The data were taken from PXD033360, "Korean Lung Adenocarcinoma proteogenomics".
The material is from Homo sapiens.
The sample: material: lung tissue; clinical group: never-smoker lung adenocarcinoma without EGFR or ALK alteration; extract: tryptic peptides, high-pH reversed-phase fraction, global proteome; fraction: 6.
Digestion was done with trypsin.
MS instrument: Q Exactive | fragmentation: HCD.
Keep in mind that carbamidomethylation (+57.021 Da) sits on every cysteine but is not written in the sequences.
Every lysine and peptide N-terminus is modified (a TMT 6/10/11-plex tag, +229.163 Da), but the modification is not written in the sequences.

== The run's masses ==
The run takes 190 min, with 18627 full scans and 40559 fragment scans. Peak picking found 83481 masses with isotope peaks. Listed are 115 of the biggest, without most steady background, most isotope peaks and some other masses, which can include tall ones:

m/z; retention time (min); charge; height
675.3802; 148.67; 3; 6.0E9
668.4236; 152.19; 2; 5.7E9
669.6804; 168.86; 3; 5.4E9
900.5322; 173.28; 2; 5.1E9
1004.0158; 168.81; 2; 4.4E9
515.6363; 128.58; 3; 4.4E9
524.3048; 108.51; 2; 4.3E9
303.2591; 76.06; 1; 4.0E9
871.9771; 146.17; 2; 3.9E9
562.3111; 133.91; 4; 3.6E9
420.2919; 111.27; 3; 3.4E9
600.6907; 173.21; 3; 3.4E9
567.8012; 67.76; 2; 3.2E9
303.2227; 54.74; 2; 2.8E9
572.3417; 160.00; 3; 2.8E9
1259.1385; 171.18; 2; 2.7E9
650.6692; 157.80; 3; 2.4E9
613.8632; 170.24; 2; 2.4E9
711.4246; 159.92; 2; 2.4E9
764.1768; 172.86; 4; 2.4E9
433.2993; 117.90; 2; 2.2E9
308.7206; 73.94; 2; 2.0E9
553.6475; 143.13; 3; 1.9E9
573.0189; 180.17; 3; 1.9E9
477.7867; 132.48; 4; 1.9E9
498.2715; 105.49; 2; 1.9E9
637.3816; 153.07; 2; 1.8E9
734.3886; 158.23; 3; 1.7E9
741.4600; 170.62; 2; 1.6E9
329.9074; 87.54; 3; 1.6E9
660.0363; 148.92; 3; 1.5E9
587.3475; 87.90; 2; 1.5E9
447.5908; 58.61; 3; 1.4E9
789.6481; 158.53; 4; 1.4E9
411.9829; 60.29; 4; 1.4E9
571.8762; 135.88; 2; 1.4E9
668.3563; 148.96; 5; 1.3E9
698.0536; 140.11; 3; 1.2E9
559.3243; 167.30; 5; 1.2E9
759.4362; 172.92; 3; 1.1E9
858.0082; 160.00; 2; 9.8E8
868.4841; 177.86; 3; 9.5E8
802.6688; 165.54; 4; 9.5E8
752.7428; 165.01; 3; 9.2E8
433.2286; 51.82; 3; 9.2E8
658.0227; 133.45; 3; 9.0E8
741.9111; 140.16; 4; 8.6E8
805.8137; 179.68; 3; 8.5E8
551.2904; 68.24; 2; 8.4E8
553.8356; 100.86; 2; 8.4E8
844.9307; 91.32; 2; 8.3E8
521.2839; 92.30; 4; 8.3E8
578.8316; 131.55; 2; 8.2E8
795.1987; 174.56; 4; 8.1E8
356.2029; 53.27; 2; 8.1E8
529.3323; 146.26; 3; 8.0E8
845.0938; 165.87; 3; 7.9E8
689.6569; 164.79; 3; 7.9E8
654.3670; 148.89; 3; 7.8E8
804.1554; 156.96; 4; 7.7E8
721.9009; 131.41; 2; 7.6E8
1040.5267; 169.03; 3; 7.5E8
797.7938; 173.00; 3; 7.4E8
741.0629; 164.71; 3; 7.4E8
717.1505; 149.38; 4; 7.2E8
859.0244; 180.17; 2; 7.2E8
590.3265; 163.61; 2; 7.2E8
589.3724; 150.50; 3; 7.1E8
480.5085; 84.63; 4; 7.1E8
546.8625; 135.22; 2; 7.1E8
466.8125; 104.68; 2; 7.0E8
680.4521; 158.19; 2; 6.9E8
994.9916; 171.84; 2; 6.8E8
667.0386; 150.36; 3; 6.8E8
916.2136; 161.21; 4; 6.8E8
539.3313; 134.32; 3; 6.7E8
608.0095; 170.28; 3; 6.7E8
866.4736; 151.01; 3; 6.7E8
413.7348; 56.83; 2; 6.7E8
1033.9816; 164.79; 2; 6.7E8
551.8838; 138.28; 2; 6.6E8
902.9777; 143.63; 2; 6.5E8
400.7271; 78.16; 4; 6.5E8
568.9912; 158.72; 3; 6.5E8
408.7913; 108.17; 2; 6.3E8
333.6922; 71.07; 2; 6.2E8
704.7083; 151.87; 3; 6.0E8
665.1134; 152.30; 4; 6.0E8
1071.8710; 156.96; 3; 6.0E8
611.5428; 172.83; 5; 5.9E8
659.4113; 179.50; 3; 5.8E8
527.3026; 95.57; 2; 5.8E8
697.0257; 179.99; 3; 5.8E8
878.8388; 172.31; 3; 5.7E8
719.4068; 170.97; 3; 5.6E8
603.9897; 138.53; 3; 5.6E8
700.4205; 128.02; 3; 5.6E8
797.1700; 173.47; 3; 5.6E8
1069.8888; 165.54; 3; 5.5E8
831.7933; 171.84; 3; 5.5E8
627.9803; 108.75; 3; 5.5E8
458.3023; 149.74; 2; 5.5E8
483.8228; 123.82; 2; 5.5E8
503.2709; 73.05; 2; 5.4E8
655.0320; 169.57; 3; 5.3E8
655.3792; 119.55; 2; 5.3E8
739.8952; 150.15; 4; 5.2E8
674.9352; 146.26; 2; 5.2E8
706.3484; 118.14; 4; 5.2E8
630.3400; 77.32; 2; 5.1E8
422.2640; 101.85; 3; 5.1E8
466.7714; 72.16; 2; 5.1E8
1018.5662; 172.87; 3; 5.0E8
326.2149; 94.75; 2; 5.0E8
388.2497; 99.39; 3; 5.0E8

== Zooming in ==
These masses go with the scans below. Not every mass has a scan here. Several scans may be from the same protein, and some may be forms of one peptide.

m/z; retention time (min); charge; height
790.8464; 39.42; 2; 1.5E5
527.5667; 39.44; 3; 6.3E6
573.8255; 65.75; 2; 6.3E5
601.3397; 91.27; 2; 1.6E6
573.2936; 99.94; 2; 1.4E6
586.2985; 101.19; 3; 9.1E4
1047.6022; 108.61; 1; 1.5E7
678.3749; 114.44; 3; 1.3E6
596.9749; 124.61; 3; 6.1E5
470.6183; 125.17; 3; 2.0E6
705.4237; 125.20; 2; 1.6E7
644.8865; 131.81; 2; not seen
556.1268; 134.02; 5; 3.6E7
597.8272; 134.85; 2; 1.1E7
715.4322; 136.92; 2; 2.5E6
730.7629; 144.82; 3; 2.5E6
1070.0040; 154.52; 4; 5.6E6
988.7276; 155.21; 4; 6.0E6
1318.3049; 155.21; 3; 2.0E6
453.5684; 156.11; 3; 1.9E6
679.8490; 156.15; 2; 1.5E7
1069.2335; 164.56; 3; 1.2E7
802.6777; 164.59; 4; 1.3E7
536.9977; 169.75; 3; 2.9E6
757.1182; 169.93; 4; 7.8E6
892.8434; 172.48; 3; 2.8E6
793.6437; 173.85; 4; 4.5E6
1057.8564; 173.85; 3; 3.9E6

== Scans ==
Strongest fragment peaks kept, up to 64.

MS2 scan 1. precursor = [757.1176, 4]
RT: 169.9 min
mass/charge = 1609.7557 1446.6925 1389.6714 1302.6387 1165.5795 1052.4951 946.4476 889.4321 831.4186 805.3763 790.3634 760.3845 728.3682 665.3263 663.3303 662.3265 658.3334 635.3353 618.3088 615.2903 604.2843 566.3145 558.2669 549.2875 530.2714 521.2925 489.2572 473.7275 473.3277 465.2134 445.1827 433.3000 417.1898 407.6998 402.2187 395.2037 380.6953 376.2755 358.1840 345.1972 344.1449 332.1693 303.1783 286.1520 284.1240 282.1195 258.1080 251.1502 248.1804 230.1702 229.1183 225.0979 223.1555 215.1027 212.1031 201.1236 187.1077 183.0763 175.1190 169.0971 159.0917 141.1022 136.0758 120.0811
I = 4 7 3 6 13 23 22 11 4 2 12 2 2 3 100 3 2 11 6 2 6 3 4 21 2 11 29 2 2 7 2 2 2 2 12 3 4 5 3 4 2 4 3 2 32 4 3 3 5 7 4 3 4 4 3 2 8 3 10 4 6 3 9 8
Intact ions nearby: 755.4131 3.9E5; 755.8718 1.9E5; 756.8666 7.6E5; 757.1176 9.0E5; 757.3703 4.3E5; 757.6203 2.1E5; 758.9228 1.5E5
First choice: DGFNPADVEAGLYGSHLYVWDWQR at M+1
Est. probability: 0.99
From: Methanethiol oxidase (SELENBP1, Q13228)
Interpreted peaks: 663.3303 is b4, 284.1240 is internal PAD, 489.2572 is y3, 1052.4951 is y7, 946.4476 is b7, 549.2875 is b3, 1165.5795 is y8, 402.2187 is b2, 790.3634 is y5, 635.3353 is a4, 889.4321 is y6, 521.2925 is a3, 175.1190 is y1, 136.0758 is immonium Y, 187.1077 is internal DV-CO, 120.0811 is immonium F, 1446.6925 is y11, 230.1702 is tag ion, 604.2843 is y4, 159.0917 is immonium W, 1609.7557 is y12, 345.1972 is b1, 831.4186 is b6, 169.0971 is internal PA, 215.1027 is internal DV, 282.1195 is internal GSH, 223.1555 is internal HL-CO, 229.1183 is internal VE, 395.2037 is internal GSHL, 251.1502 is internal HL, 1389.6714 is y10, 225.0979 is internal SH, 258.1080 is internal EAG, 141.1022 is internal PA-CO, 303.1783 is y2, 212.1031 is internal NP, 445.1827 is internal YGSH, 344.1449 is internal DVE, 201.1236 is internal VE-CO, 760.3845 is b5, 286.1520 is y2-NH3, 805.3763 is y12 2+

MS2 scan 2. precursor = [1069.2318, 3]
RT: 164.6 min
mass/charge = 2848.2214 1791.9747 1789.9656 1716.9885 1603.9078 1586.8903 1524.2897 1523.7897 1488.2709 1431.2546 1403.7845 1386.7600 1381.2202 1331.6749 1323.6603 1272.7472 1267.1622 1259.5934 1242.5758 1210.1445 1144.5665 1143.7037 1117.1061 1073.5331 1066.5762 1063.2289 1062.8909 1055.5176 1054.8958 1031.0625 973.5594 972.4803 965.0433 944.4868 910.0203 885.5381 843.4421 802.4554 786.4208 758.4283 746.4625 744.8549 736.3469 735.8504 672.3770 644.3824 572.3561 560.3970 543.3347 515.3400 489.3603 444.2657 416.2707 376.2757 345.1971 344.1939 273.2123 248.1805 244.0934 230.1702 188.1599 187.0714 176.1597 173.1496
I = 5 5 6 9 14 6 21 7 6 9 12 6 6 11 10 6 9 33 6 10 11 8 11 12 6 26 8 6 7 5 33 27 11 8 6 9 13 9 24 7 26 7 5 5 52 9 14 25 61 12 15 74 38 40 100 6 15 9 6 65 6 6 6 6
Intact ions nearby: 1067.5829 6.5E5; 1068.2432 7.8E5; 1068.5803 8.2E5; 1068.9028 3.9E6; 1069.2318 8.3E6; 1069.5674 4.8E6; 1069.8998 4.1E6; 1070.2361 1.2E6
First choice: DVVENGETADQTLSLMEQLRGEALK at M+1
Est. probability: 0.99
From: Glutamine--tRNA ligase (QARS1, P47897)
Interpreted peaks: 345.1971 is b1, 444.2657 is b2, 230.1702 is tag ion, 543.3347 is b3, 672.3770 is b4, 376.2757 is y1, 416.2707 is a2, 973.5594 is y15 2+, 1259.5934 is b10, 972.4803 is b7, 1063.2289 is precursor-NH3 3+, 746.4625 is y5, 560.3970 is y3, 786.4208 is b5, 489.3603 is y2, 572.3561 is y8 2+, 1603.9078 is y12, 843.4421 is b6, 515.3400 is a3, 1403.7845 is y10, 1073.5331 is b8, 1331.6749 is y22 2+, 1117.1061 is y18 2+, 1144.5665 is b9, 965.0433 is y15-NH3 2+, 1210.1445 is y20 2+, 885.5381 is y6-NH3, 802.4554 is y12 2+, 1716.9885 is y13, 1267.1622 is y21 2+, 644.3824 is a4, 1062.8909 is precursor-H2O 3+, 1143.7037 is y8, 944.4868 is a7, 758.4283 is a5, 1066.5762 is y17 2+, 1381.2202 is y23 2+, 244.0934 is internal EN, 1386.7600 is y10-NH3, 1272.7472 is y9, 1055.5176 is b8-H2O, 1242.5758 is b10-NH3, 1586.8903 is y12-NH3, 187.0714 is internal GE, 1031.0625 is y16 2+

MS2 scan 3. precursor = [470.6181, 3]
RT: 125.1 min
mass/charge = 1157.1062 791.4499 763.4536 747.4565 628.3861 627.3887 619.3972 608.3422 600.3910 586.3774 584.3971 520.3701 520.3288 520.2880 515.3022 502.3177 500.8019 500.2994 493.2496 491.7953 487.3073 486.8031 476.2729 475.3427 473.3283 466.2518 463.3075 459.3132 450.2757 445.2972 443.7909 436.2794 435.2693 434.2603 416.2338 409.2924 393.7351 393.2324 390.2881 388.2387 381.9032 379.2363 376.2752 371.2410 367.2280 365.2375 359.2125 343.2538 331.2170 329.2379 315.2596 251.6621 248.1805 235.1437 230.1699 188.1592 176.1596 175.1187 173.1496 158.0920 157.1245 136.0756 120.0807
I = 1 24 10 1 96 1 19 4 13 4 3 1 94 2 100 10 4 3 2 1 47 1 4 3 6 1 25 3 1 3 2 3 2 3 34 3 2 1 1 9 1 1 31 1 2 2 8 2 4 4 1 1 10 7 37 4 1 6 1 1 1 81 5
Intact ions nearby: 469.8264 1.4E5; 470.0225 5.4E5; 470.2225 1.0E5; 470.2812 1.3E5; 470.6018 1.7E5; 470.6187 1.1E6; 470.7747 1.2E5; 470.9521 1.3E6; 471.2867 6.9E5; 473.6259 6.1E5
First choice: EGVLYVGSK
Est. probability: 0.99
From: Alpha-synuclein (SNCA, P37840) (or a close relative)
Interpreted peaks: 515.3022 is b3, 628.3861 is b4, 520.3288 is y3, 136.0756 is immonium Y, 487.3073 is a3, 230.1699 is tag ion, 416.2338 is b2, 376.2752 is y1, 463.3075 is y2, 791.4499 is b5, 619.3972 is y4, 600.3910 is a4, 763.4536 is a5, 502.3177 is y3-H2O, 388.2387 is a2, 359.2125 is b1, 331.2170 is a1, 445.2972 is y2-H2O, 251.6621 is y3-H2O 2+

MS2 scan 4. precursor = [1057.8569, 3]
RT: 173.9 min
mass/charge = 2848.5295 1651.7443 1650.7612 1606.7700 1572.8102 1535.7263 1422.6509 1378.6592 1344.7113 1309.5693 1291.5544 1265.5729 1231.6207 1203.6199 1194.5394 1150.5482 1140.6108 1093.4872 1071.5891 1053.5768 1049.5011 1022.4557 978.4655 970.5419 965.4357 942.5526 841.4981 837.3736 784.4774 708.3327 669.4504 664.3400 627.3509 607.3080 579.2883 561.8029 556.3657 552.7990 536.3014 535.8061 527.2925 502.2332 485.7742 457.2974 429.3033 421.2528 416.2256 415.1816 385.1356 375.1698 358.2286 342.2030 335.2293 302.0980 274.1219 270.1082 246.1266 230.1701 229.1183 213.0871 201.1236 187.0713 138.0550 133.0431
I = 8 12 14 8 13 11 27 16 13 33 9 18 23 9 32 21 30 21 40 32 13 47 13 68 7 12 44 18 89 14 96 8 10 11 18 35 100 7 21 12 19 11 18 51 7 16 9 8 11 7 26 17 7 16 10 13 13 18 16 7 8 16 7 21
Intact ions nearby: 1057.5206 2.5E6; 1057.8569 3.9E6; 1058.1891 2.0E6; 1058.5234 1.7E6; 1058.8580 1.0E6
First choice: QVVIDGETCLLDILDTAGQEEYSAM[Oxidation]R
Est. probability: 0.90
From: GTPase NRas (NRAS, P01111) (or a close relative)
Interpreted peaks: 556.3657 is b3, 669.4504 is b4, 784.4774 is b5, 970.5419 is b7, 457.2974 is b2, 1022.4557 is y9-CH4SO, 841.4981 is b6, 1071.5891 is b8, 1309.5693 is y12-CH4SO, 1053.5768 is b8-H2O, 1194.5394 is y21 2+, 1422.6509 is y13-CH4SO, 358.2286 is b1, 1231.6207 is b9, 133.0431 is immonium C(cam), 1093.4872 is y10-CH4SO, 230.1701 is tag ion, 837.3736 is y7-CH4SO, 579.2883 is y5-CH4SO, 342.2030 is internal LLD, 302.0980 is internal DGE, 229.1183 is internal ID, 187.0713 is internal GE, 1650.7612 is y15-CH4SO, 708.3327 is y6-CH4SO, 1344.7113 is b10, 246.1266 is internal CL-CO, 1572.8102 is b12, 942.5526 is a7, 502.2332 is internal CLLD, 1535.7263 is y14-CH4SO, 274.1219 is internal CL, 416.2256 is y4-CH4SO, 1203.6199 is a9, 201.1236 is internal ID-CO, 415.1816 is internal IDGE, 965.4357 is y8-CH4SO, 429.3033 is a2, 375.1698 is internal TCL

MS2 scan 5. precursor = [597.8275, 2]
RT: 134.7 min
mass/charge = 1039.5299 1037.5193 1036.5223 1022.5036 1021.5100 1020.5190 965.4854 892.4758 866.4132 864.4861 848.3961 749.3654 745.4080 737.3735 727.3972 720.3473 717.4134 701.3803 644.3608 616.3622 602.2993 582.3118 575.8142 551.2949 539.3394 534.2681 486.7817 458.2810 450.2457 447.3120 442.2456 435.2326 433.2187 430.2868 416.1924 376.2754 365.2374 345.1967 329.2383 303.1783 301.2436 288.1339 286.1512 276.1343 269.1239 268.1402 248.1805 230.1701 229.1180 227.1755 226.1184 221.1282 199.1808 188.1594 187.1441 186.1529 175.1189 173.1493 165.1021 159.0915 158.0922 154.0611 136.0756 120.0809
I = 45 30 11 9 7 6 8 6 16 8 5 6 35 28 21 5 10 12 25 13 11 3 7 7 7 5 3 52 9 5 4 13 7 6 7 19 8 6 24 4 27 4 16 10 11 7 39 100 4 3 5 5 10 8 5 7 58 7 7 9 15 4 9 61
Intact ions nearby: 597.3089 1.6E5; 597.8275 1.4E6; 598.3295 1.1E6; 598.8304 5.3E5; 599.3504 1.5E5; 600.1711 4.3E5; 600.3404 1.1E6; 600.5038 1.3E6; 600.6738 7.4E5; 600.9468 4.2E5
First choice: VEWTFQR
Est. probability: 0.99
From: Semaphorin-3B (SEMA3B, Q13214)
Interpreted peaks: 230.1701 is tag ion, 120.0809 is immonium F, 175.1189 is y1, 458.2810 is b2, 745.4080 is b4, 737.3735 is y5, 301.2436 is a1, 644.3608 is b3, 329.2383 is b1, 727.3972 is b4-H2O, 866.4132 is y6, 286.1512 is y2-NH3, 158.0922 is y1-NH3, 616.3622 is a3, 276.1343 is internal FQ, 717.4134 is a4, 450.2457 is y3, 159.0915 is immonium W, 864.4861 is a5, 551.2949 is y4, 433.2187 is y3-NH3, 430.2868 is a2, 892.4758 is b5, 720.3473 is y5-NH3, 534.2681 is y4-NH3, 303.1783 is y2, 288.1339 is internal WT

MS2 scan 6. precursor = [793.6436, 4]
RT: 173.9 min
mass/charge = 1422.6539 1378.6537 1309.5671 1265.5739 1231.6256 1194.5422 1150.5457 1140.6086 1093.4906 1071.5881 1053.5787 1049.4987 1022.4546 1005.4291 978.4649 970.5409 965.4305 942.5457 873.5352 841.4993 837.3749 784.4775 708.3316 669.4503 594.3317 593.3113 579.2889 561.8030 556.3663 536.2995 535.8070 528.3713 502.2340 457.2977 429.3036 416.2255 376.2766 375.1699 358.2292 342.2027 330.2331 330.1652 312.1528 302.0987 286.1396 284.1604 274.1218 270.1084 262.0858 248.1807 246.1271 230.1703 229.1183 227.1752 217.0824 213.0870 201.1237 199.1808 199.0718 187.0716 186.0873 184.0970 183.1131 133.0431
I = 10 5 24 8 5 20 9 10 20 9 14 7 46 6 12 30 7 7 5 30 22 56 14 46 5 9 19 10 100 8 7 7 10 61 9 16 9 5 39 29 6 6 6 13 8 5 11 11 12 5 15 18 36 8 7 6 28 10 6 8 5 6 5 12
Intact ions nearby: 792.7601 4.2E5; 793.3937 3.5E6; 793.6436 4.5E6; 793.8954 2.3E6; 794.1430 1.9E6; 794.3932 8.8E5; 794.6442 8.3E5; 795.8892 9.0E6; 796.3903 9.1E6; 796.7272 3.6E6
Same neutral mass as scan 4, at another charge and at about the same time. Shared peaks include that scan's b3, b4, b5, b6, b7, b8, b9 and y21 2+.
First choice: QVVIDGETCLLDILDTAGQEEYSAM[Oxidation]R
Est. probability: 0.90
From: GTPase NRas (NRAS, P01111) (or a close relative)
Interpreted peaks: 556.3663 is b3, 457.2977 is b2, 784.4775 is b5, 1022.4546 is y9-CH4SO, 669.4503 is b4, 358.2292 is b1, 229.1183 is internal ID, 841.4993 is b6, 970.5409 is b7, 342.2027 is internal LLD, 201.1237 is internal ID-CO, 1309.5671 is y12-CH4SO, 837.3749 is y7-CH4SO, 1093.4906 is y10-CH4SO, 1194.5422 is y21 2+, 579.2889 is y5-CH4SO, 230.1703 is tag ion, 416.2255 is y4-CH4SO, 246.1271 is internal CL-CO, 1053.5787 is b8-H2O, 708.3316 is y6-CH4SO, 302.0987 is internal DGE, 262.0858 is internal TC, 133.0431 is immonium C(cam), 274.1218 is internal CL, 1422.6539 is y13-CH4SO, 502.2340 is internal CLLD, 199.1808 is internal LL-CO, 1071.5881 is b8, 429.3036 is a2, 187.0716 is internal GE, 227.1752 is internal LL, 286.1396 is internal IDG, 965.4305 is y8-CH4SO, 217.0824 is internal DT, 942.5457 is a7, 528.3713 is a3, 199.0718 is internal DT-H2O, 330.2331 is a1, 330.1652 is internal LDT, 1231.6256 is b9, 375.1699 is internal TCL, 186.0873 is internal GQ

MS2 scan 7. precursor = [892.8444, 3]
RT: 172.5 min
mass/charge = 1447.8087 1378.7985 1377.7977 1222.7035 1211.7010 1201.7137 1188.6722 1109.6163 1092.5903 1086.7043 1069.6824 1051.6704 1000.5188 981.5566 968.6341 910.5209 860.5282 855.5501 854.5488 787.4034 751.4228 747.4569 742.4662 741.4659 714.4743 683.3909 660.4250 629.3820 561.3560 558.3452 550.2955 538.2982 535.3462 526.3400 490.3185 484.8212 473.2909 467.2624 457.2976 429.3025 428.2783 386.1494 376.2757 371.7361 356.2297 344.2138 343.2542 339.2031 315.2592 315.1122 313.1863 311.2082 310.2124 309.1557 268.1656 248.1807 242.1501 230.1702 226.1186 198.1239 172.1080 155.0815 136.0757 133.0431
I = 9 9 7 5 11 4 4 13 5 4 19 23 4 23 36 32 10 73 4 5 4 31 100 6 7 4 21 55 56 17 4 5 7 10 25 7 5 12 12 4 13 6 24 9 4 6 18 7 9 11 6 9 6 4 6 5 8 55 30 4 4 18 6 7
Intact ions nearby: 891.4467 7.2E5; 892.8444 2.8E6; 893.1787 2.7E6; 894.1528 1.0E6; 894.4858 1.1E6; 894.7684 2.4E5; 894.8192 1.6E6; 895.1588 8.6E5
First choice: NLTALLLTCPGALQAYSVANK
Est. probability: 0.99
From: Phosphoinositide 3-kinase adapter protein 1 (PIK3AP1, Q6ZUJ8)
Interpreted peaks: 742.4662 is b5, 855.5501 is b6, 561.3560 is y3, 230.1702 is tag ion, 629.3820 is b4, 968.6341 is b7, 910.5209 is y6, 747.4569 is y5, 226.1186 is internal PGA, 490.3185 is y2, 376.2757 is y1, 1051.6704 is b8-H2O, 981.5566 is y7, 660.4250 is y4, 1069.6824 is b8, 155.0815 is internal PG, 558.3452 is b3, 1109.6163 is y8, 467.2624 is internal PGALQ, 457.2976 is b2, 315.1122 is internal CPG, 1211.7010 is b9-H2O, 1447.8087 is y12, 242.1501 is internal LQ, 339.2031 is internal PGAL, 133.0431 is immonium C(cam), 714.4743 is a5, 344.2138 is b1, 313.1863 is internal ALQ, 386.1494 is internal CPGA, 136.0757 is immonium Y, 1222.7035 is y9, 1092.5903 is y8-NH3, 538.2982 is internal PGALQA, 473.2909 is y2-NH3, 429.3025 is a2

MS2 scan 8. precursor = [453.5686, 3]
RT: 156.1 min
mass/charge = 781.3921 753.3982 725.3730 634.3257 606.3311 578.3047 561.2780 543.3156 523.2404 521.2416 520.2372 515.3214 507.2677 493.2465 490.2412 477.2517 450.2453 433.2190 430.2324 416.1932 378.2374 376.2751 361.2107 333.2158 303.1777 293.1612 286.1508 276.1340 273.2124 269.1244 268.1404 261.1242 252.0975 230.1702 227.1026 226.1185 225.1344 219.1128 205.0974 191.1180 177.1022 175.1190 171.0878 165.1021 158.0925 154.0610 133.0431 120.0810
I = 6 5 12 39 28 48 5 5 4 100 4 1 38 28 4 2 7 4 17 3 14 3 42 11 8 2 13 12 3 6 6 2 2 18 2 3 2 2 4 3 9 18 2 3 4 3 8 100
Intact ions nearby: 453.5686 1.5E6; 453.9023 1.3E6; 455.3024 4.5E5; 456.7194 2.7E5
First choice: MCLFAGFQR
Est. probability: 0.99
From: Heterogeneous nuclear ribonucleoprotein U (HNRNPU, Q00839)
Interpreted peaks: 521.2416 is b2, 120.0810 is immonium F, 578.3047 is y5, 361.2107 is b1, 634.3257 is b3, 507.2677 is y4, 493.2465 is a2, 606.3311 is a3, 230.1702 is tag ion, 175.1190 is y1, 286.1508 is y2-NH3, 276.1340 is internal FQ, 725.3730 is y6, 333.2158 is a1, 177.1022 is internal GF-CO, 133.0431 is immonium C(cam), 303.1777 is y2, 450.2453 is y3, 781.3921 is b4, 753.3982 is a4, 561.2780 is y5-NH3, 158.0925 is y1-NH3, 205.0974 is internal GF, 490.2412 is y4-NH3, 433.2190 is y3-NH3, 191.1180 is internal FA-CO, 219.1128 is internal FA

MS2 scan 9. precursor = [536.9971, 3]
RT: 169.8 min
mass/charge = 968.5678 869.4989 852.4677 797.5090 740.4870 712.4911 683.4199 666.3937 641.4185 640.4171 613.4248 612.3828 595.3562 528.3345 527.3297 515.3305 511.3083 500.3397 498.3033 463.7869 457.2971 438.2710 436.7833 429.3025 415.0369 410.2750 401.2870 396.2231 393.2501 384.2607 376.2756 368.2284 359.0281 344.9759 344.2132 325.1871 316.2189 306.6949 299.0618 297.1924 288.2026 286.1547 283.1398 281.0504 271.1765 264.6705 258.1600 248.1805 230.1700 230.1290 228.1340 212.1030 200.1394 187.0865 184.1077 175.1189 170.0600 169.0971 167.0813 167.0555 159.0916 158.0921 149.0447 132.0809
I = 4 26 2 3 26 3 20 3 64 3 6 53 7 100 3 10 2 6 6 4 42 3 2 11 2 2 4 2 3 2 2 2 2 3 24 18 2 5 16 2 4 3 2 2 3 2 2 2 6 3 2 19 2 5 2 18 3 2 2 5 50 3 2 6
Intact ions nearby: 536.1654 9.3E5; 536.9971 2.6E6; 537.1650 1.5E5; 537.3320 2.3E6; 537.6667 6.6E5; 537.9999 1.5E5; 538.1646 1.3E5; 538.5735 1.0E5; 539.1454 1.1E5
First choice: NLAIVWAPNLLR
Est. probability: 0.50
Close rivals: NLALVWAPNLLR - 0.50
I/L variants: identical fragment masses.
From: Rho GTPase-activating protein 30 (ARHGAP30, Q7Z6I6) (or a close relative)
Interpreted peaks under the best match: 528.3345 is b3, 641.4185 is b4, 612.3828 is y5, 159.0916 is immonium W, 457.2971 is b2, 869.4989 is y7, 740.4870 is b5, 344.2132 is b1, 683.4199 is y6, 212.1030 is internal PN, 175.1189 is y1, 325.1871 is internal PNL, 429.3025 is a2, 515.3305 is y4, 595.3562 is y5-NH3, 230.1700 is tag ion, 500.3397 is a3, 613.4248 is a4, 498.3033 is y4-NH3, 306.6949 is y5 2+, 968.5678 is y8, 401.2870 is y3, 288.2026 is y2, 271.1765 is y2-NH3, 438.2710 is internal PNLL, 712.4911 is a5, 666.3937 is y6-NH3, 158.0921 is y1-NH3, 286.1547 is internal VW, 316.2189 is a1, 396.2231 is internal APNL, 200.1394 is internal NL-CO, 228.1340 is internal NL, 384.2607 is y3-NH3, 169.0971 is internal AP, 283.1398 is internal APN, 184.1077 is internal PN-CO, 511.3083 is b3-NH3, 258.1600 is internal VW-CO, 852.4677 is y7-NH3

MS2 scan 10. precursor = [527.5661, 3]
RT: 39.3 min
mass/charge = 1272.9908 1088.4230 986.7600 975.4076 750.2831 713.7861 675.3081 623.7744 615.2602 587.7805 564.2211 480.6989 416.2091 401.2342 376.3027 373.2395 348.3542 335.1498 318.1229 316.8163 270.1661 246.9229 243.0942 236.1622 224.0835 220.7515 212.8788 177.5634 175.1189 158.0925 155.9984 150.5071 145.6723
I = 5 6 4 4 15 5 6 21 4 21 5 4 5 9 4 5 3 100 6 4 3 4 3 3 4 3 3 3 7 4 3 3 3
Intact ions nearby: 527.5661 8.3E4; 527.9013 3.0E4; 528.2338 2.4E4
First choice: GNCNRGENDCR
Est. probability: 0.99
From: Muscleblind-like protein 1 (MBNL1, Q9NR56)
Interpreted peaks: 335.1498 is y2, 623.7744 is b9 2+, 750.2831 is y6, 401.2342 is b2, 175.1189 is y1, 318.1229 is y2-NH3, 675.3081 is b4, 564.2211 is y4, 373.2395 is a2, 416.2091 is b5 2+, 615.2602 is b9-NH3 2+, 158.0925 is y1-NH3

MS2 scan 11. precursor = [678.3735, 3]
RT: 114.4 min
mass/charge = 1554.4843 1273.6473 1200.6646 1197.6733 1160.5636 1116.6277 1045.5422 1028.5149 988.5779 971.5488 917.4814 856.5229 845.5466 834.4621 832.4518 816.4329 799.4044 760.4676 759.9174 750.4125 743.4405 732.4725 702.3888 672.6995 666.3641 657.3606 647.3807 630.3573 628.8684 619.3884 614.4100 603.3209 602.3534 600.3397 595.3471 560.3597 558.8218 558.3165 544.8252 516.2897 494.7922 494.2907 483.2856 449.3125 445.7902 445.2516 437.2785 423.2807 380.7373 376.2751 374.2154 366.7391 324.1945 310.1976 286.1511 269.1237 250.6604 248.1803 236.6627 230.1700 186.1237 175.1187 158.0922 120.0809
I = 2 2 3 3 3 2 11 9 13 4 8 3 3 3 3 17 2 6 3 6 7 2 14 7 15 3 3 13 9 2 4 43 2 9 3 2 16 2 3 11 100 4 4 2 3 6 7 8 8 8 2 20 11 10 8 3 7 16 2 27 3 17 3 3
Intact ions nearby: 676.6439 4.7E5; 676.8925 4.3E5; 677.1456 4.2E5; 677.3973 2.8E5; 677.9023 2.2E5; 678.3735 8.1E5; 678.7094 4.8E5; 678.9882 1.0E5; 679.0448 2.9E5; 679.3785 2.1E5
First choice: RNFILDQTNVSAAAQR
Est. probability: 0.99
From: Heterogeneous nuclear ribonucleoprotein U (HNRNPU, Q00839)
Interpreted peaks: 494.7922 is b6 2+, 603.3209 is y6, 230.1700 is tag ion, 816.4329 is y8, 175.1187 is y1, 558.8218 is b7 2+, 666.3641 is b9 2+, 702.3888 is y7, 630.3573 is b3-NH3, 988.5779 is b6, 1045.5422 is y10, 324.1945 is b3 2+, 516.2897 is y5, 1028.5149 is y10-NH3, 600.3397 is b8-H2O 2+, 286.1511 is y2-NH3, 917.4814 is y9, 380.7373 is b4 2+, 437.2785 is b5 2+, 672.6995 is precursor-NH3 3+, 743.4405 is b4-NH3, 250.6604 is b2 2+, 445.2516 is y4, 750.4125 is b11-H2O 2+, 760.4676 is b4, 483.2856 is b2-NH3, 971.5488 is b6-NH3, 1160.5636 is y11, 647.3807 is b3, 657.3606 is b9-H2O 2+, 856.5229 is b5-NH3, 158.0922 is y1-NH3, 120.0809 is immonium F, 1200.6646 is b8-NH3, 799.4044 is y8-NH3, 1273.6473 is y12, 1116.6277 is b7, 374.2154 is y3, 619.3884 is a3, 732.4725 is a4

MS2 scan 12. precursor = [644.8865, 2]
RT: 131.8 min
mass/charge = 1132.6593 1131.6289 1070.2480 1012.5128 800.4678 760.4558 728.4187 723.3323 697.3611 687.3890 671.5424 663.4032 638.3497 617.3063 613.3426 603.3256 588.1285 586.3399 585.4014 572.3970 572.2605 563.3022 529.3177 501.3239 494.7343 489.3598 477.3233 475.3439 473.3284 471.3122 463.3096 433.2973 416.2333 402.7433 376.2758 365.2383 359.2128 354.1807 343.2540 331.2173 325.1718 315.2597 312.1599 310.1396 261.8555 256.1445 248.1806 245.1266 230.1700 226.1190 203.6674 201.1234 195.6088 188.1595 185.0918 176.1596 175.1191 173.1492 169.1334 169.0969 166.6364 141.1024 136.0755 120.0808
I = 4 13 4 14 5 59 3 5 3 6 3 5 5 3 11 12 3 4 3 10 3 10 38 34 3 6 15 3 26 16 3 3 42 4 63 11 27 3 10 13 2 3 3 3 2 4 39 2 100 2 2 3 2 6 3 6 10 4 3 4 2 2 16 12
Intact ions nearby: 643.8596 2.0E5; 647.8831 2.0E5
First choice: EGIPWTK
Est. probability: 0.98
From: Unconventional myosin-Ia (MYO1A, Q9UBC5) (or a close relative)
Interpreted peaks: 230.1700 is tag ion, 376.2758 is y1, 760.4558 is y4, 416.2333 is b2, 529.3177 is b3, 501.3239 is a3, 359.2128 is b1, 477.3233 is y2, 331.2173 is a1, 663.4032 is y3

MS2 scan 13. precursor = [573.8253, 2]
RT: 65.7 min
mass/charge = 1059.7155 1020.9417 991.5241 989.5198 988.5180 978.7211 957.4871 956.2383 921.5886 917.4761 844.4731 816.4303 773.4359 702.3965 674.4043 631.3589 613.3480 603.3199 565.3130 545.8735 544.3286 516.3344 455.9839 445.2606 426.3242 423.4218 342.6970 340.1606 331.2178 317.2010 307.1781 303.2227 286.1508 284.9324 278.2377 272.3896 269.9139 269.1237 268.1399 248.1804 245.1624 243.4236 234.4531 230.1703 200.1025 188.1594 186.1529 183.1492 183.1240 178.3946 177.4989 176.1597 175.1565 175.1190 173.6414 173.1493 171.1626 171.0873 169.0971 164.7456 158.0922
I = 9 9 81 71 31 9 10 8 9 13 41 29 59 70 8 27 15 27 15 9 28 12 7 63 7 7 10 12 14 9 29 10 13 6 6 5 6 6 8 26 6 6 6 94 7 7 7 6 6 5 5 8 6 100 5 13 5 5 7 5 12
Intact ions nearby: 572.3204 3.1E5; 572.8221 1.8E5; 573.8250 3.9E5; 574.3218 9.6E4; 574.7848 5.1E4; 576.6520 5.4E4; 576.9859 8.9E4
Relative to scan 11, the neutral mass is about 886.46 Da lighter. The peaks in common include that scan's y1, y6 and y8.
First choice: TNVSAAAQR
Est. probability: 0.99
From: Heterogeneous nuclear ribonucleoprotein U (HNRNPU, Q00839)
Interpreted peaks: 175.1190 is y1, 230.1703 is tag ion, 702.3965 is b5, 445.2606 is b2, 773.4359 is b6, 844.4731 is b7, 816.4303 is y8, 544.3286 is b3, 631.3589 is b4, 603.3199 is y6, 613.3480 is b4-H2O, 565.3130 is precursor-NH3 2+, 331.2178 is b1, 286.1508 is y2-NH3, 158.0922 is y1-NH3, 516.3344 is a3, 342.6970 is y7-H2O 2+, 303.2227 is a1, 674.4043 is a5, 200.1025 is internal AQ

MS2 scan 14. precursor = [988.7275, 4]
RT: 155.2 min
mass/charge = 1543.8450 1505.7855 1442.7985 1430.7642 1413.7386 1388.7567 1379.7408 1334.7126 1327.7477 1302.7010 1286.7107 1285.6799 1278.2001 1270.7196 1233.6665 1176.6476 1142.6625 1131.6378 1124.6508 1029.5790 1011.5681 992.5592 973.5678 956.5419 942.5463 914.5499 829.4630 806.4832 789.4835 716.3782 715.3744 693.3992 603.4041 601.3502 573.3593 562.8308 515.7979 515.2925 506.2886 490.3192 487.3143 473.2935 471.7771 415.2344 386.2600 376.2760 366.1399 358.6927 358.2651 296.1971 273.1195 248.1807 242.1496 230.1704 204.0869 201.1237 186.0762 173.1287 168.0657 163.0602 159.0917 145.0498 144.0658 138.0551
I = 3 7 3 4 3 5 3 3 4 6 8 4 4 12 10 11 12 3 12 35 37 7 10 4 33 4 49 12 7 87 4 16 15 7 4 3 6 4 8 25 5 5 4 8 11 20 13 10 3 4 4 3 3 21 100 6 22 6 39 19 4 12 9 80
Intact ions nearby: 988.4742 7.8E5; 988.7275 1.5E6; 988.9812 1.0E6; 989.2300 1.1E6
First choice: unassigned

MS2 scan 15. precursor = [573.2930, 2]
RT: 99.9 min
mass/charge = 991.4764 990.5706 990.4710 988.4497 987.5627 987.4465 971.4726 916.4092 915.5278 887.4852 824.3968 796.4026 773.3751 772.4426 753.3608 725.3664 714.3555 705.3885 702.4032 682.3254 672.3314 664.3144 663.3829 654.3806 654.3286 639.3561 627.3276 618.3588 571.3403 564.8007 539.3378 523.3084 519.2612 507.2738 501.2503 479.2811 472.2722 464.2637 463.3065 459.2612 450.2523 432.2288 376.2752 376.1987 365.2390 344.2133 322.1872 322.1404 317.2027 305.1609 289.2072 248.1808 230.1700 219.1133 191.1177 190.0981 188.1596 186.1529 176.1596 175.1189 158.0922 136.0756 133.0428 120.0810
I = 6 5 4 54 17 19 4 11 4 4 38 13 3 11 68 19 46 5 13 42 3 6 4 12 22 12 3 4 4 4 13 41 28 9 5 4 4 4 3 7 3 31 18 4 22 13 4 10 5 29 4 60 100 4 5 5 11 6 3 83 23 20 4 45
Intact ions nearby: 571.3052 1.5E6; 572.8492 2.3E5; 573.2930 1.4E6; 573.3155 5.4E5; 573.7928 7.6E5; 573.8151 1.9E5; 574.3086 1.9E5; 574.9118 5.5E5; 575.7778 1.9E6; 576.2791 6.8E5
First choice: SDSYAAFR
Est. probability: 0.99
From: Protein Shroom3 (SHROOM3, Q8TF72)
Interpreted peaks: 230.1700 is tag ion, 175.1189 is y1, 753.3608 is b5, 714.3555 is y6, 120.0810 is immonium F, 682.3254 is b4, 824.3968 is b6, 432.2288 is b2, 305.1609 is y2-NH3, 519.2612 is b3, 158.0922 is y1-NH3, 654.3286 is a4, 136.0756 is immonium Y, 725.3664 is a5, 796.4026 is a6, 322.1404 is internal SYA, 664.3144 is b4-H2O, 501.2503 is b3-H2O, 317.2027 is b1, 191.1177 is internal AF-CO, 289.2072 is a1, 971.4726 is b7, 464.2637 is y4, 322.1872 is y2, 219.1133 is internal AF, 376.1987 is y3-NH3, 627.3276 is y5

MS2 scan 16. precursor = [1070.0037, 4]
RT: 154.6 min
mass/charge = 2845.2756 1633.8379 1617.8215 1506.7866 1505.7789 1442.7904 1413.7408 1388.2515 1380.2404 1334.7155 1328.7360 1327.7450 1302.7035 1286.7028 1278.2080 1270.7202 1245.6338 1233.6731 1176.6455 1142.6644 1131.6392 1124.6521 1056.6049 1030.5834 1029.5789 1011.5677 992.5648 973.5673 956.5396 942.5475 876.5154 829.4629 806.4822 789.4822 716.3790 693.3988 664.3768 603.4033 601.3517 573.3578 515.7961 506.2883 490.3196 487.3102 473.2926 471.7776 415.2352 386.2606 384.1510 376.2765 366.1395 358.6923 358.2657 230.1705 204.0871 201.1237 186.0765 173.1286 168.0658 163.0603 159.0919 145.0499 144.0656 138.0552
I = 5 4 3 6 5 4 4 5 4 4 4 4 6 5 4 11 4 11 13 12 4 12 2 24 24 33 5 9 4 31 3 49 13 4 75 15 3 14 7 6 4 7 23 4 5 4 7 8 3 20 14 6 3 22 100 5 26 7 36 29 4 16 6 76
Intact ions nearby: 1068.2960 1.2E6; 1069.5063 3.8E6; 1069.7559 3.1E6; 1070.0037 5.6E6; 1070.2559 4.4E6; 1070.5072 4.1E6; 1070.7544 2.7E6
First choice: GVTNDLLSIQGNTGPSWIN[Glycan:HexNAc2Hex8]K at M+2
Est. probability: 0.90
From: Protein O-glucosyltransferase 3 (POGLUT3, Q7Z4H8)
Interpreted peaks: 204.0871 is HexNAc oxonium, 138.0552 is HexNAc fragment oxonium, 716.3790 is b5, 829.4629 is b6, 168.0658 is HexNAc-2H2O oxonium, 1011.5677 is b8-H2O, 942.5475 is b7, 186.0765 is HexNAc-H2O oxonium, 1030.5834 is y7, 1029.5789 is b8, 490.3196 is y2, 230.1705 is tag ion, 376.2765 is y1, 603.4033 is y3, 366.1395 is HexHexNAc oxonium, 1124.6521 is b9-H2O, 1142.6644 is b9, 1270.7202 is b10, 973.5673 is y6, 386.2606 is b2, 601.3517 is b4, 173.1286 is internal VT-CO, 144.0656 is HexNAc fragment oxonium, 1302.7035 is y10, 573.3578 is a4, 1286.7028 is Y0 2+, 1388.2515 is Y1 2+, 201.1237 is internal VT, 473.2926 is y2-NH3, 159.0919 is immonium W, 515.7961 is y7 2+, 789.4822 is y4, 956.5396 is y6-NH3, 487.3102 is b3, 1131.6392 is y8, 1327.7450 is b11, 1413.7408 is y11-NH3, 358.2657 is a2, 876.5154 is y5

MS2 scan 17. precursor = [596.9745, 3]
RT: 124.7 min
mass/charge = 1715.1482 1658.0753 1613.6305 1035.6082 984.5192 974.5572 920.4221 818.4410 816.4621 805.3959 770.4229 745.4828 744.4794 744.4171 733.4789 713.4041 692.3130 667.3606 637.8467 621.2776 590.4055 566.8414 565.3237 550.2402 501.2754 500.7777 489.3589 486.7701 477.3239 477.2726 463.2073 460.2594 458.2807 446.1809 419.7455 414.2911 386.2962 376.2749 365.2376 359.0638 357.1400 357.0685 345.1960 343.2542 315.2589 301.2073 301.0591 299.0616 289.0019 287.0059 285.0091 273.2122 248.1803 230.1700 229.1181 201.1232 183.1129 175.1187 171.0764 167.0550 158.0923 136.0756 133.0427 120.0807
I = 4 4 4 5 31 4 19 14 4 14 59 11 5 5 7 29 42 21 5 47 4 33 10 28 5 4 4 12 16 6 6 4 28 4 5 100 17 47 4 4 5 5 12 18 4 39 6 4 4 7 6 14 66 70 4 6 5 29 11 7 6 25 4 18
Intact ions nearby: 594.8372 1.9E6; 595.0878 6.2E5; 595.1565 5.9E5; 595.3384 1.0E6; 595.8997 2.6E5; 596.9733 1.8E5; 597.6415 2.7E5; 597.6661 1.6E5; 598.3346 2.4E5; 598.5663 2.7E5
First choice: AIPSDGVDLAASCGAR
Est. probability: 0.99
From: Signal-induced proliferation-associated 1-like protein 3 (SIPA1L3, O60292)
Interpreted peaks: 414.2911 is b2, 230.1700 is tag ion, 770.4229 is b6, 621.2776 is y6, 692.3130 is y7, 301.2073 is b1, 984.5192 is b8, 175.1187 is y1, 713.4041 is b5, 550.2402 is y5, 920.4221 is y9, 386.2962 is a2, 273.2122 is a1, 805.3959 is y8, 158.0923 is y1-NH3, 201.1232 is internal DL-CO, 463.2073 is y4, 357.1400 is internal PSDG, 446.1809 is y4-NH3, 229.1181 is internal DL, 133.0427 is immonium C(cam)

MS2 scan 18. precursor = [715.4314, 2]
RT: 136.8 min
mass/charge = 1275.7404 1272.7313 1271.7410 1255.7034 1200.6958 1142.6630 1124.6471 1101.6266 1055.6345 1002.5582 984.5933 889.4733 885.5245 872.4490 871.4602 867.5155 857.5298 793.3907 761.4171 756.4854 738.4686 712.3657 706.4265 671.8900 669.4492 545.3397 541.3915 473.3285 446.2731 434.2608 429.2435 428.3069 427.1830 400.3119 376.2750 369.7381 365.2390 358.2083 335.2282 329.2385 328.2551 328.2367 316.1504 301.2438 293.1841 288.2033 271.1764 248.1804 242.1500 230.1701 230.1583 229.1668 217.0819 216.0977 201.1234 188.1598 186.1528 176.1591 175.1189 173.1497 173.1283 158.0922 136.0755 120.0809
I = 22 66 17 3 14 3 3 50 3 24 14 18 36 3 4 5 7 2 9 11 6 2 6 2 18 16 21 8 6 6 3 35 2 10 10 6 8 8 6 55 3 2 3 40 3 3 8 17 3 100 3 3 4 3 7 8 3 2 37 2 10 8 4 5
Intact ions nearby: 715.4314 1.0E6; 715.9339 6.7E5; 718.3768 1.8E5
First choice: VVLQSEVASLR
Est. probability: 0.99
From: Signal-induced proliferation-associated 1-like protein 3 (SIPA1L3, O60292)
Interpreted peaks: 230.1701 is tag ion, 329.2385 is b1, 1101.6266 is y10, 301.2438 is a1, 175.1189 is y1, 885.5245 is b6, 428.3069 is b2, 1002.5582 is y9, 541.3915 is b3, 889.4733 is y8, 669.4492 is b4, 545.3397 is y5, 984.5933 is b7, 756.4854 is b5, 173.1283 is internal SL-CO, 400.3119 is a2, 761.4171 is y7, 271.1764 is y2-NH3, 358.2083 is y3-NH3, 158.0922 is y1-NH3, 201.1234 is internal SL, 857.5298 is a6, 446.2731 is y4, 738.4686 is b5-H2O, 706.4265 is precursor-H2O 2+, 867.5155 is b6-H2O, 871.4602 is y8-H2O, 217.0819 is internal SE, 1055.6345 is b8, 1124.6471 is b9-H2O, 242.1500 is internal LQ, 288.2033 is y2, 872.4490 is y8-NH3, 1142.6630 is b9, 429.2435 is y4-NH3, 316.1504 is internal SEV, 216.0977 is internal QS

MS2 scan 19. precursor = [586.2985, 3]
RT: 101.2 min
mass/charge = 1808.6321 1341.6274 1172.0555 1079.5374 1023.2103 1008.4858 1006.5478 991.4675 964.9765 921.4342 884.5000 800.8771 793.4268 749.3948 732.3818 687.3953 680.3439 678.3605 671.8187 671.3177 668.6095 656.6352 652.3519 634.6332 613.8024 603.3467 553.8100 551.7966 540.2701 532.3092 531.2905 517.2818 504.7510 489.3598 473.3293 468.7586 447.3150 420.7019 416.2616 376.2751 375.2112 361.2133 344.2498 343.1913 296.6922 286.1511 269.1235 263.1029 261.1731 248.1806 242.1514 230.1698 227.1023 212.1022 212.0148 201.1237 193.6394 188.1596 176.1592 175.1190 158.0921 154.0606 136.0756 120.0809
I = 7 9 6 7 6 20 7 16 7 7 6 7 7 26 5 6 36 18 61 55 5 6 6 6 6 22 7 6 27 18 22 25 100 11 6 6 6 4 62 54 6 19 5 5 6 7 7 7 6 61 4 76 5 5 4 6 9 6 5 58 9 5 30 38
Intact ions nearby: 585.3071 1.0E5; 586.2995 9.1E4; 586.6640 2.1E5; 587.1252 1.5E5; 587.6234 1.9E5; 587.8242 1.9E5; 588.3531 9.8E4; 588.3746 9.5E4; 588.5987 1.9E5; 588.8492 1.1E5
First choice: RYAESGDAFDIQR
Est. probability: 0.99
From: Thromboxane-A synthase (TBXAS1, P24557)
Interpreted peaks: 504.7510 is b7 2+, 230.1698 is tag ion, 416.2616 is y3, 671.8187 is b10 2+ isotope, 175.1190 is y1, 671.3177 is b10 2+, 120.0809 is immonium F, 136.0756 is immonium Y, 540.2701 is b8 2+, 749.3948 is y6, 603.3467 is b3-NH3, 531.2905 is y4, 1008.4858 is b7, 678.3605 is y5, 532.3092 is b2-NH3, 991.4675 is b7-NH3, 193.6394 is b1 2+, 1341.6274 is b10, 158.0921 is y1-NH3, 1079.5374 is b8, 921.4342 is y8, 286.1511 is y2-NH3, 263.1029 is internal FD, 375.2112 is b4 2+, 613.8024 is b9 2+, 732.3818 is b4-NH3, 242.1514 is internal IQ

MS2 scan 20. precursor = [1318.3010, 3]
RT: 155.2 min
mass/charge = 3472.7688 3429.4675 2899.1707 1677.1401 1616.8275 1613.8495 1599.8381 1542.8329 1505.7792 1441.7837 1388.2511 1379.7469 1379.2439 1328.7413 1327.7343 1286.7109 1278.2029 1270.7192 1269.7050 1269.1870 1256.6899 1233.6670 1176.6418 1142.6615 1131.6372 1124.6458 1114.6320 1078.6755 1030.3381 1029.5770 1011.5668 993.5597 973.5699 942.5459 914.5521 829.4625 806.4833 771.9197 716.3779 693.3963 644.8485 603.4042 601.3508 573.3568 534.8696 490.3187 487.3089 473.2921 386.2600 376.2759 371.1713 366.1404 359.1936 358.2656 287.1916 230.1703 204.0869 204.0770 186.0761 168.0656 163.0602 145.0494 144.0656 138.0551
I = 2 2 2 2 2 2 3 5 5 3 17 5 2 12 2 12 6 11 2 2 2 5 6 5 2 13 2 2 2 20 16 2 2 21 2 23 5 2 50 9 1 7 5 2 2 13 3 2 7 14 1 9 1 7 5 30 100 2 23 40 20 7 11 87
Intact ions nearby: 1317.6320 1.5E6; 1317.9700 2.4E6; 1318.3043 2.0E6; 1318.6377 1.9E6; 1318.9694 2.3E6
First choice: GVTNDLLSIQGNTGPSWIN[Glycan:HexNAc2Hex6]K at M+2
Est. probability: 0.90
From: Protein O-glucosyltransferase 3 (POGLUT3, Q7Z4H8)
Interpreted peaks: 204.0869 is HexNAc oxonium, 138.0551 is HexNAc fragment oxonium, 716.3779 is b5, 168.0656 is HexNAc-2H2O oxonium, 230.1703 is tag ion, 829.4625 is b6, 186.0761 is HexNAc-H2O oxonium, 942.5459 is b7, 1029.5770 is b8, 1388.2511 is Y1 2+, 1011.5668 is b8-H2O, 376.2759 is y1, 1124.6458 is b9-H2O, 490.3187 is y2, 1328.7413 is b11 isotope, 1286.7109 is Y0 2+, 1270.7192 is b10, 144.0656 is HexNAc fragment oxonium, 366.1404 is HexHexNAc oxonium, 386.2600 is b2, 358.2656 is a2, 603.4042 is y3, 1542.8329 is b13, 287.1916 is b1, 601.3508 is b4, 1142.6615 is b9, 487.3089 is b3, 1441.7837 is b12, 573.3568 is a4, 1131.6372 is y8, 1327.7343 is b11, 914.5521 is a7, 973.5699 is y6, 473.2921 is y2-NH3, 1613.8495 is y13-NH3, 371.1713 is internal PSW

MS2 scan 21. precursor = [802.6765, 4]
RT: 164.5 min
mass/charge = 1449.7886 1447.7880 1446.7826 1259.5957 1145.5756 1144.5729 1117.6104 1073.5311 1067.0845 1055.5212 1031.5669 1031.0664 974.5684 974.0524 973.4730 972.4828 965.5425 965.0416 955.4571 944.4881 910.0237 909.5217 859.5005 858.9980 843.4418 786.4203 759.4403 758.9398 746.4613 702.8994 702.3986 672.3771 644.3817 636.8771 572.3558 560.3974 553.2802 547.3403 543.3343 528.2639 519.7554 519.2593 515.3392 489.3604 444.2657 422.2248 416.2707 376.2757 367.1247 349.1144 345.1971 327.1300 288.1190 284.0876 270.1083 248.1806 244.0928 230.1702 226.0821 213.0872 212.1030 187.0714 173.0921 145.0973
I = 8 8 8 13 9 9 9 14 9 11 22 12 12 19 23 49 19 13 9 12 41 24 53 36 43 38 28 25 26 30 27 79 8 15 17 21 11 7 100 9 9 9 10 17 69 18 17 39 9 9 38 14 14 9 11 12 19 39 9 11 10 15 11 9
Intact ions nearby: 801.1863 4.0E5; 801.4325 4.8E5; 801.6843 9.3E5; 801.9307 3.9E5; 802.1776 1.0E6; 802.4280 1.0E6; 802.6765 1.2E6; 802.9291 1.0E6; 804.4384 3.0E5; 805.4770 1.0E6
First choice: DVVENGETADQTLSLMEQLRGEALK at M+3
Est. probability: 0.90
Close rivals: DVVENGETADQ[Deamidated]TLSLMEQLRGEALK at M+2 - 0.10
A deamidated peptide is hard to tell from a heavier isotope of the unmodified one.
From: Glutamine--tRNA ligase (QARS1, P47897)
Interpreted peaks under the best match: 543.3343 is b3, 672.3771 is b4, 444.2657 is b2, 859.5005 is y13 2+ isotope, 972.4828 is b7, 843.4418 is b6, 910.0237 is y14 2+ isotope, 376.2757 is y1, 230.1702 is tag ion, 786.4203 is b5, 345.1971 is b1, 858.9980 is y13 2+, 702.8994 is y10 2+ isotope, 759.4403 is y11 2+ isotope, 702.3986 is y10 2+, 746.4613 is y5, 758.9398 is y11 2+, 909.5217 is y14 2+, 1031.5669 is y16 2+ isotope, 560.3974 is y3, 965.5425 is y15-NH3 2+ isotope, 244.0928 is internal EN, 489.3604 is y2, 416.2707 is a2, 572.3558 is y8 2+, 187.0714 is internal GE, 636.8771 is y9 2+, 1073.5311 is b8, 288.1190 is internal GET, 1259.5957 is b10, 965.0416 is y15-NH3 2+, 944.4881 is a7, 1031.0664 is y16 2+, 270.1083 is internal GET-H2O, 1055.5212 is b8-H2O, 173.0921 is internal TA, 515.3392 is a3, 955.4571 is b7-NH3, 1145.5756 is b9 isotope, 226.0821 is internal EN-H2O, 145.0973 is internal TA-CO, 1144.5729 is b9, 644.3817 is a4

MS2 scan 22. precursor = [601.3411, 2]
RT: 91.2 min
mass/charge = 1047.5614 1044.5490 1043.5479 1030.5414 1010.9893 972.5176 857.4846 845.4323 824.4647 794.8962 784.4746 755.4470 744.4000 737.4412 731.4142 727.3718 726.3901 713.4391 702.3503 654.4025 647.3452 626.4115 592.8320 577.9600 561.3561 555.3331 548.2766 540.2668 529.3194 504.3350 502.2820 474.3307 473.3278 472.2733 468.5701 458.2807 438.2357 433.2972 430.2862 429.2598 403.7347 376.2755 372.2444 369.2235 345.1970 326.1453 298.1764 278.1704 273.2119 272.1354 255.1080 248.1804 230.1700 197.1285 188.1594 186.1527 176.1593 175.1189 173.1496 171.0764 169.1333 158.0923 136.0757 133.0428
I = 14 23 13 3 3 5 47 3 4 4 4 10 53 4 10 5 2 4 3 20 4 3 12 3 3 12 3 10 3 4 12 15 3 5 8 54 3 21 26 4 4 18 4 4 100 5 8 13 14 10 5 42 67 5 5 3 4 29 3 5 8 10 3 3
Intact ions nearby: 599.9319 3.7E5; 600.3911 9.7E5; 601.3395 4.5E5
First choice: DIPVTSANR
Est. probability: 0.99
From: Ubiquitin-protein ligase E3C (UBE3C, Q15386)
Interpreted peaks: 345.1970 is b1, 230.1700 is tag ion, 458.2807 is b2, 744.4000 is y7, 857.4846 is y8, 175.1189 is y1, 430.2862 is a2, 654.4025 is b4, 592.8320 is precursor-NH3 2+, 555.3331 is b3, 755.4470 is b5, 158.0923 is y1-NH3, 272.1354 is y2-NH3, 169.1333 is internal PV-CO, 298.1764 is internal PVT, 727.3718 is y7-NH3, 197.1285 is internal PV, 824.4647 is b6-H2O, 647.3452 is y6, 737.4412 is b5-H2O, 548.2766 is y5, 626.4115 is a4, 726.3901 is y7-H2O

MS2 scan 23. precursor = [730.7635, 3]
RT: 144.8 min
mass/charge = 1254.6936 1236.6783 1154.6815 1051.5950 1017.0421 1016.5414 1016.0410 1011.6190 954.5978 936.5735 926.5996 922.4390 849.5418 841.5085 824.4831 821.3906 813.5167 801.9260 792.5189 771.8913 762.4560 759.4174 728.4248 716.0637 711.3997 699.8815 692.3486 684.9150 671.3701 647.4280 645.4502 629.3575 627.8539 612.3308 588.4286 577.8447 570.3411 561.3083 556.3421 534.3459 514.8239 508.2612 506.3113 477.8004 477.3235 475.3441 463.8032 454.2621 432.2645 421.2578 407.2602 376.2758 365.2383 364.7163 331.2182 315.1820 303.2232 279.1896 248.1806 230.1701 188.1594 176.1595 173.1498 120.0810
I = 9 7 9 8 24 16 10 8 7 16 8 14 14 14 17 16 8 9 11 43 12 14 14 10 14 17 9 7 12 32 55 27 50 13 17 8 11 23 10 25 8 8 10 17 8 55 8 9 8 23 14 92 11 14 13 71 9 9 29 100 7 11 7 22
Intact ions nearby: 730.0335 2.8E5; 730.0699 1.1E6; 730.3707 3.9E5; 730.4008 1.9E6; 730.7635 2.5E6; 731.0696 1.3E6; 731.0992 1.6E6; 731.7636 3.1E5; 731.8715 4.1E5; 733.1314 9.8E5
First choice: RQDVLLGQDSGFGLVK
Est. probability: 0.90
From: Protein Shroom3 (SHROOM3, Q8TF72)
Interpreted peaks: 230.1701 is tag ion, 376.2758 is y1, 315.1820 is b3 2+, 475.3441 is y2, 645.4502 is y4, 627.8539 is b9 2+, 629.3575 is b3, 421.2578 is b5 2+, 120.0810 is immonium F, 699.8815 is b11 2+, 824.4831 is b5-NH3, 588.4286 is y3, 477.8004 is b6 2+, 936.5735 is y7, 841.5085 is b5, 364.7163 is b4 2+, 728.4248 is b4, 711.3997 is b4-NH3, 849.5418 is y6, 612.3308 is b3-NH3, 671.3701 is b10 2+, 792.5189 is y5, 570.3411 is b8 2+, 506.3113 is b7 2+, 801.9260 is b13 2+, 1254.6936 is b9, 813.5167 is a5, 1011.6190 is b7, 1051.5950 is y8, 926.5996 is a6, 954.5978 is b6, 1236.6783 is y10

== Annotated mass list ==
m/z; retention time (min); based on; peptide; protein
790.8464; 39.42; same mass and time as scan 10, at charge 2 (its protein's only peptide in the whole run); GNCNRGENDCR; MBNL1 (rests on one peptide)
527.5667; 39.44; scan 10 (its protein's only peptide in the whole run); GNCNRGENDCR; MBNL1 (rests on one peptide)
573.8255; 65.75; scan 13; TNVSAAAQR; HNRNPU
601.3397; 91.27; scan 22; DIPVTSANR; UBE3C
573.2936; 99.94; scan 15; SDSYAAFR; SHROOM3
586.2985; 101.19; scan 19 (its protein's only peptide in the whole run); RYAESGDAFDIQR; TBXAS1 (rests on one peptide)
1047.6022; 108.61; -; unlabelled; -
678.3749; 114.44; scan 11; RNFILDQTNVSAAAQR; HNRNPU
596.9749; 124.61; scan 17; AIPSDGVDLAASCGAR; SIPA1L3
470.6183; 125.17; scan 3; EGVLYVGSK; SNCA (or a close relative)
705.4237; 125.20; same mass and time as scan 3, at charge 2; EGVLYVGSK; SNCA (or a close relative)
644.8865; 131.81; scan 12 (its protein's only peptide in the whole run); EGIPWTK; MYO1A (or a close relative) (rests on one peptide)
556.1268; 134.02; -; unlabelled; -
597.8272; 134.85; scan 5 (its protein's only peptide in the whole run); VEWTFQR; SEMA3B (rests on one peptide)
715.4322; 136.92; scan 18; VVLQSEVASLR; SIPA1L3
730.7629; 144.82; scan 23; RQDVLLGQDSGFGLVK; SHROOM3
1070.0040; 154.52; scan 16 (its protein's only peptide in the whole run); GVTNDLLSIQGNTGPSWIN[Glycan:HexNAc2Hex8]K at M+2; POGLUT3 (rests on one peptide)
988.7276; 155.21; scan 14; unlabelled; -
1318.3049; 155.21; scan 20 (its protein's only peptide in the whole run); GVTNDLLSIQGNTGPSWIN[Glycan:HexNAc2Hex6]K at M+2; POGLUT3 (rests on one peptide)
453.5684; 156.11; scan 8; MCLFAGFQR; HNRNPU
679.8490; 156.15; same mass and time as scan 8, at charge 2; MCLFAGFQR; HNRNPU
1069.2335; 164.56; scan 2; DVVENGETADQTLSLMEQLRGEALK at M+1; QARS1
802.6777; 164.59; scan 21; DVVENGETADQTLSLMEQLRGEALK at M+3; QARS1
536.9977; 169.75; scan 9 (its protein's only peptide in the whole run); NLAIVWAPNLLR (I or L uncertain); ARHGAP30 (or a close relative) (rests on one peptide)
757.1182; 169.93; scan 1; DGFNPADVEAGLYGSHLYVWDWQR at M+1; SELENBP1
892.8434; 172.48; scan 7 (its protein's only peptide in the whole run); NLTALLLTCPGALQAYSVANK; PIK3AP1 (rests on one peptide)
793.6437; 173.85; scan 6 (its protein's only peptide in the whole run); QVVIDGETCLLDILDTAGQEEYSAM[Oxidation]R; NRAS (or a close relative) (rests on one peptide)
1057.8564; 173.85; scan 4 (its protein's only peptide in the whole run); QVVIDGETCLLDILDTAGQEEYSAM[Oxidation]R; NRAS (or a close relative) (rests on one peptide)

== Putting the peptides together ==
- Scans 8, 11 and 13: 3 peptides of Heterogeneous nuclear ribonucleoprotein U (HNRNPU, Q00839). These scans cover residues 575-590 and 593-601 of its 825 residues.
- Scans 15 and 23: 2 peptides of Protein Shroom3 (SHROOM3, Q8TF72). These scans cover residues 389-396 and 1250-1265 of its 1996 residues.
- Scans 17 and 18: 2 peptides of Signal-induced proliferation-associated 1-like protein 3 (SIPA1L3, O60292). These scans cover residues 6-21 and 1740-1750 of its 1781 residues.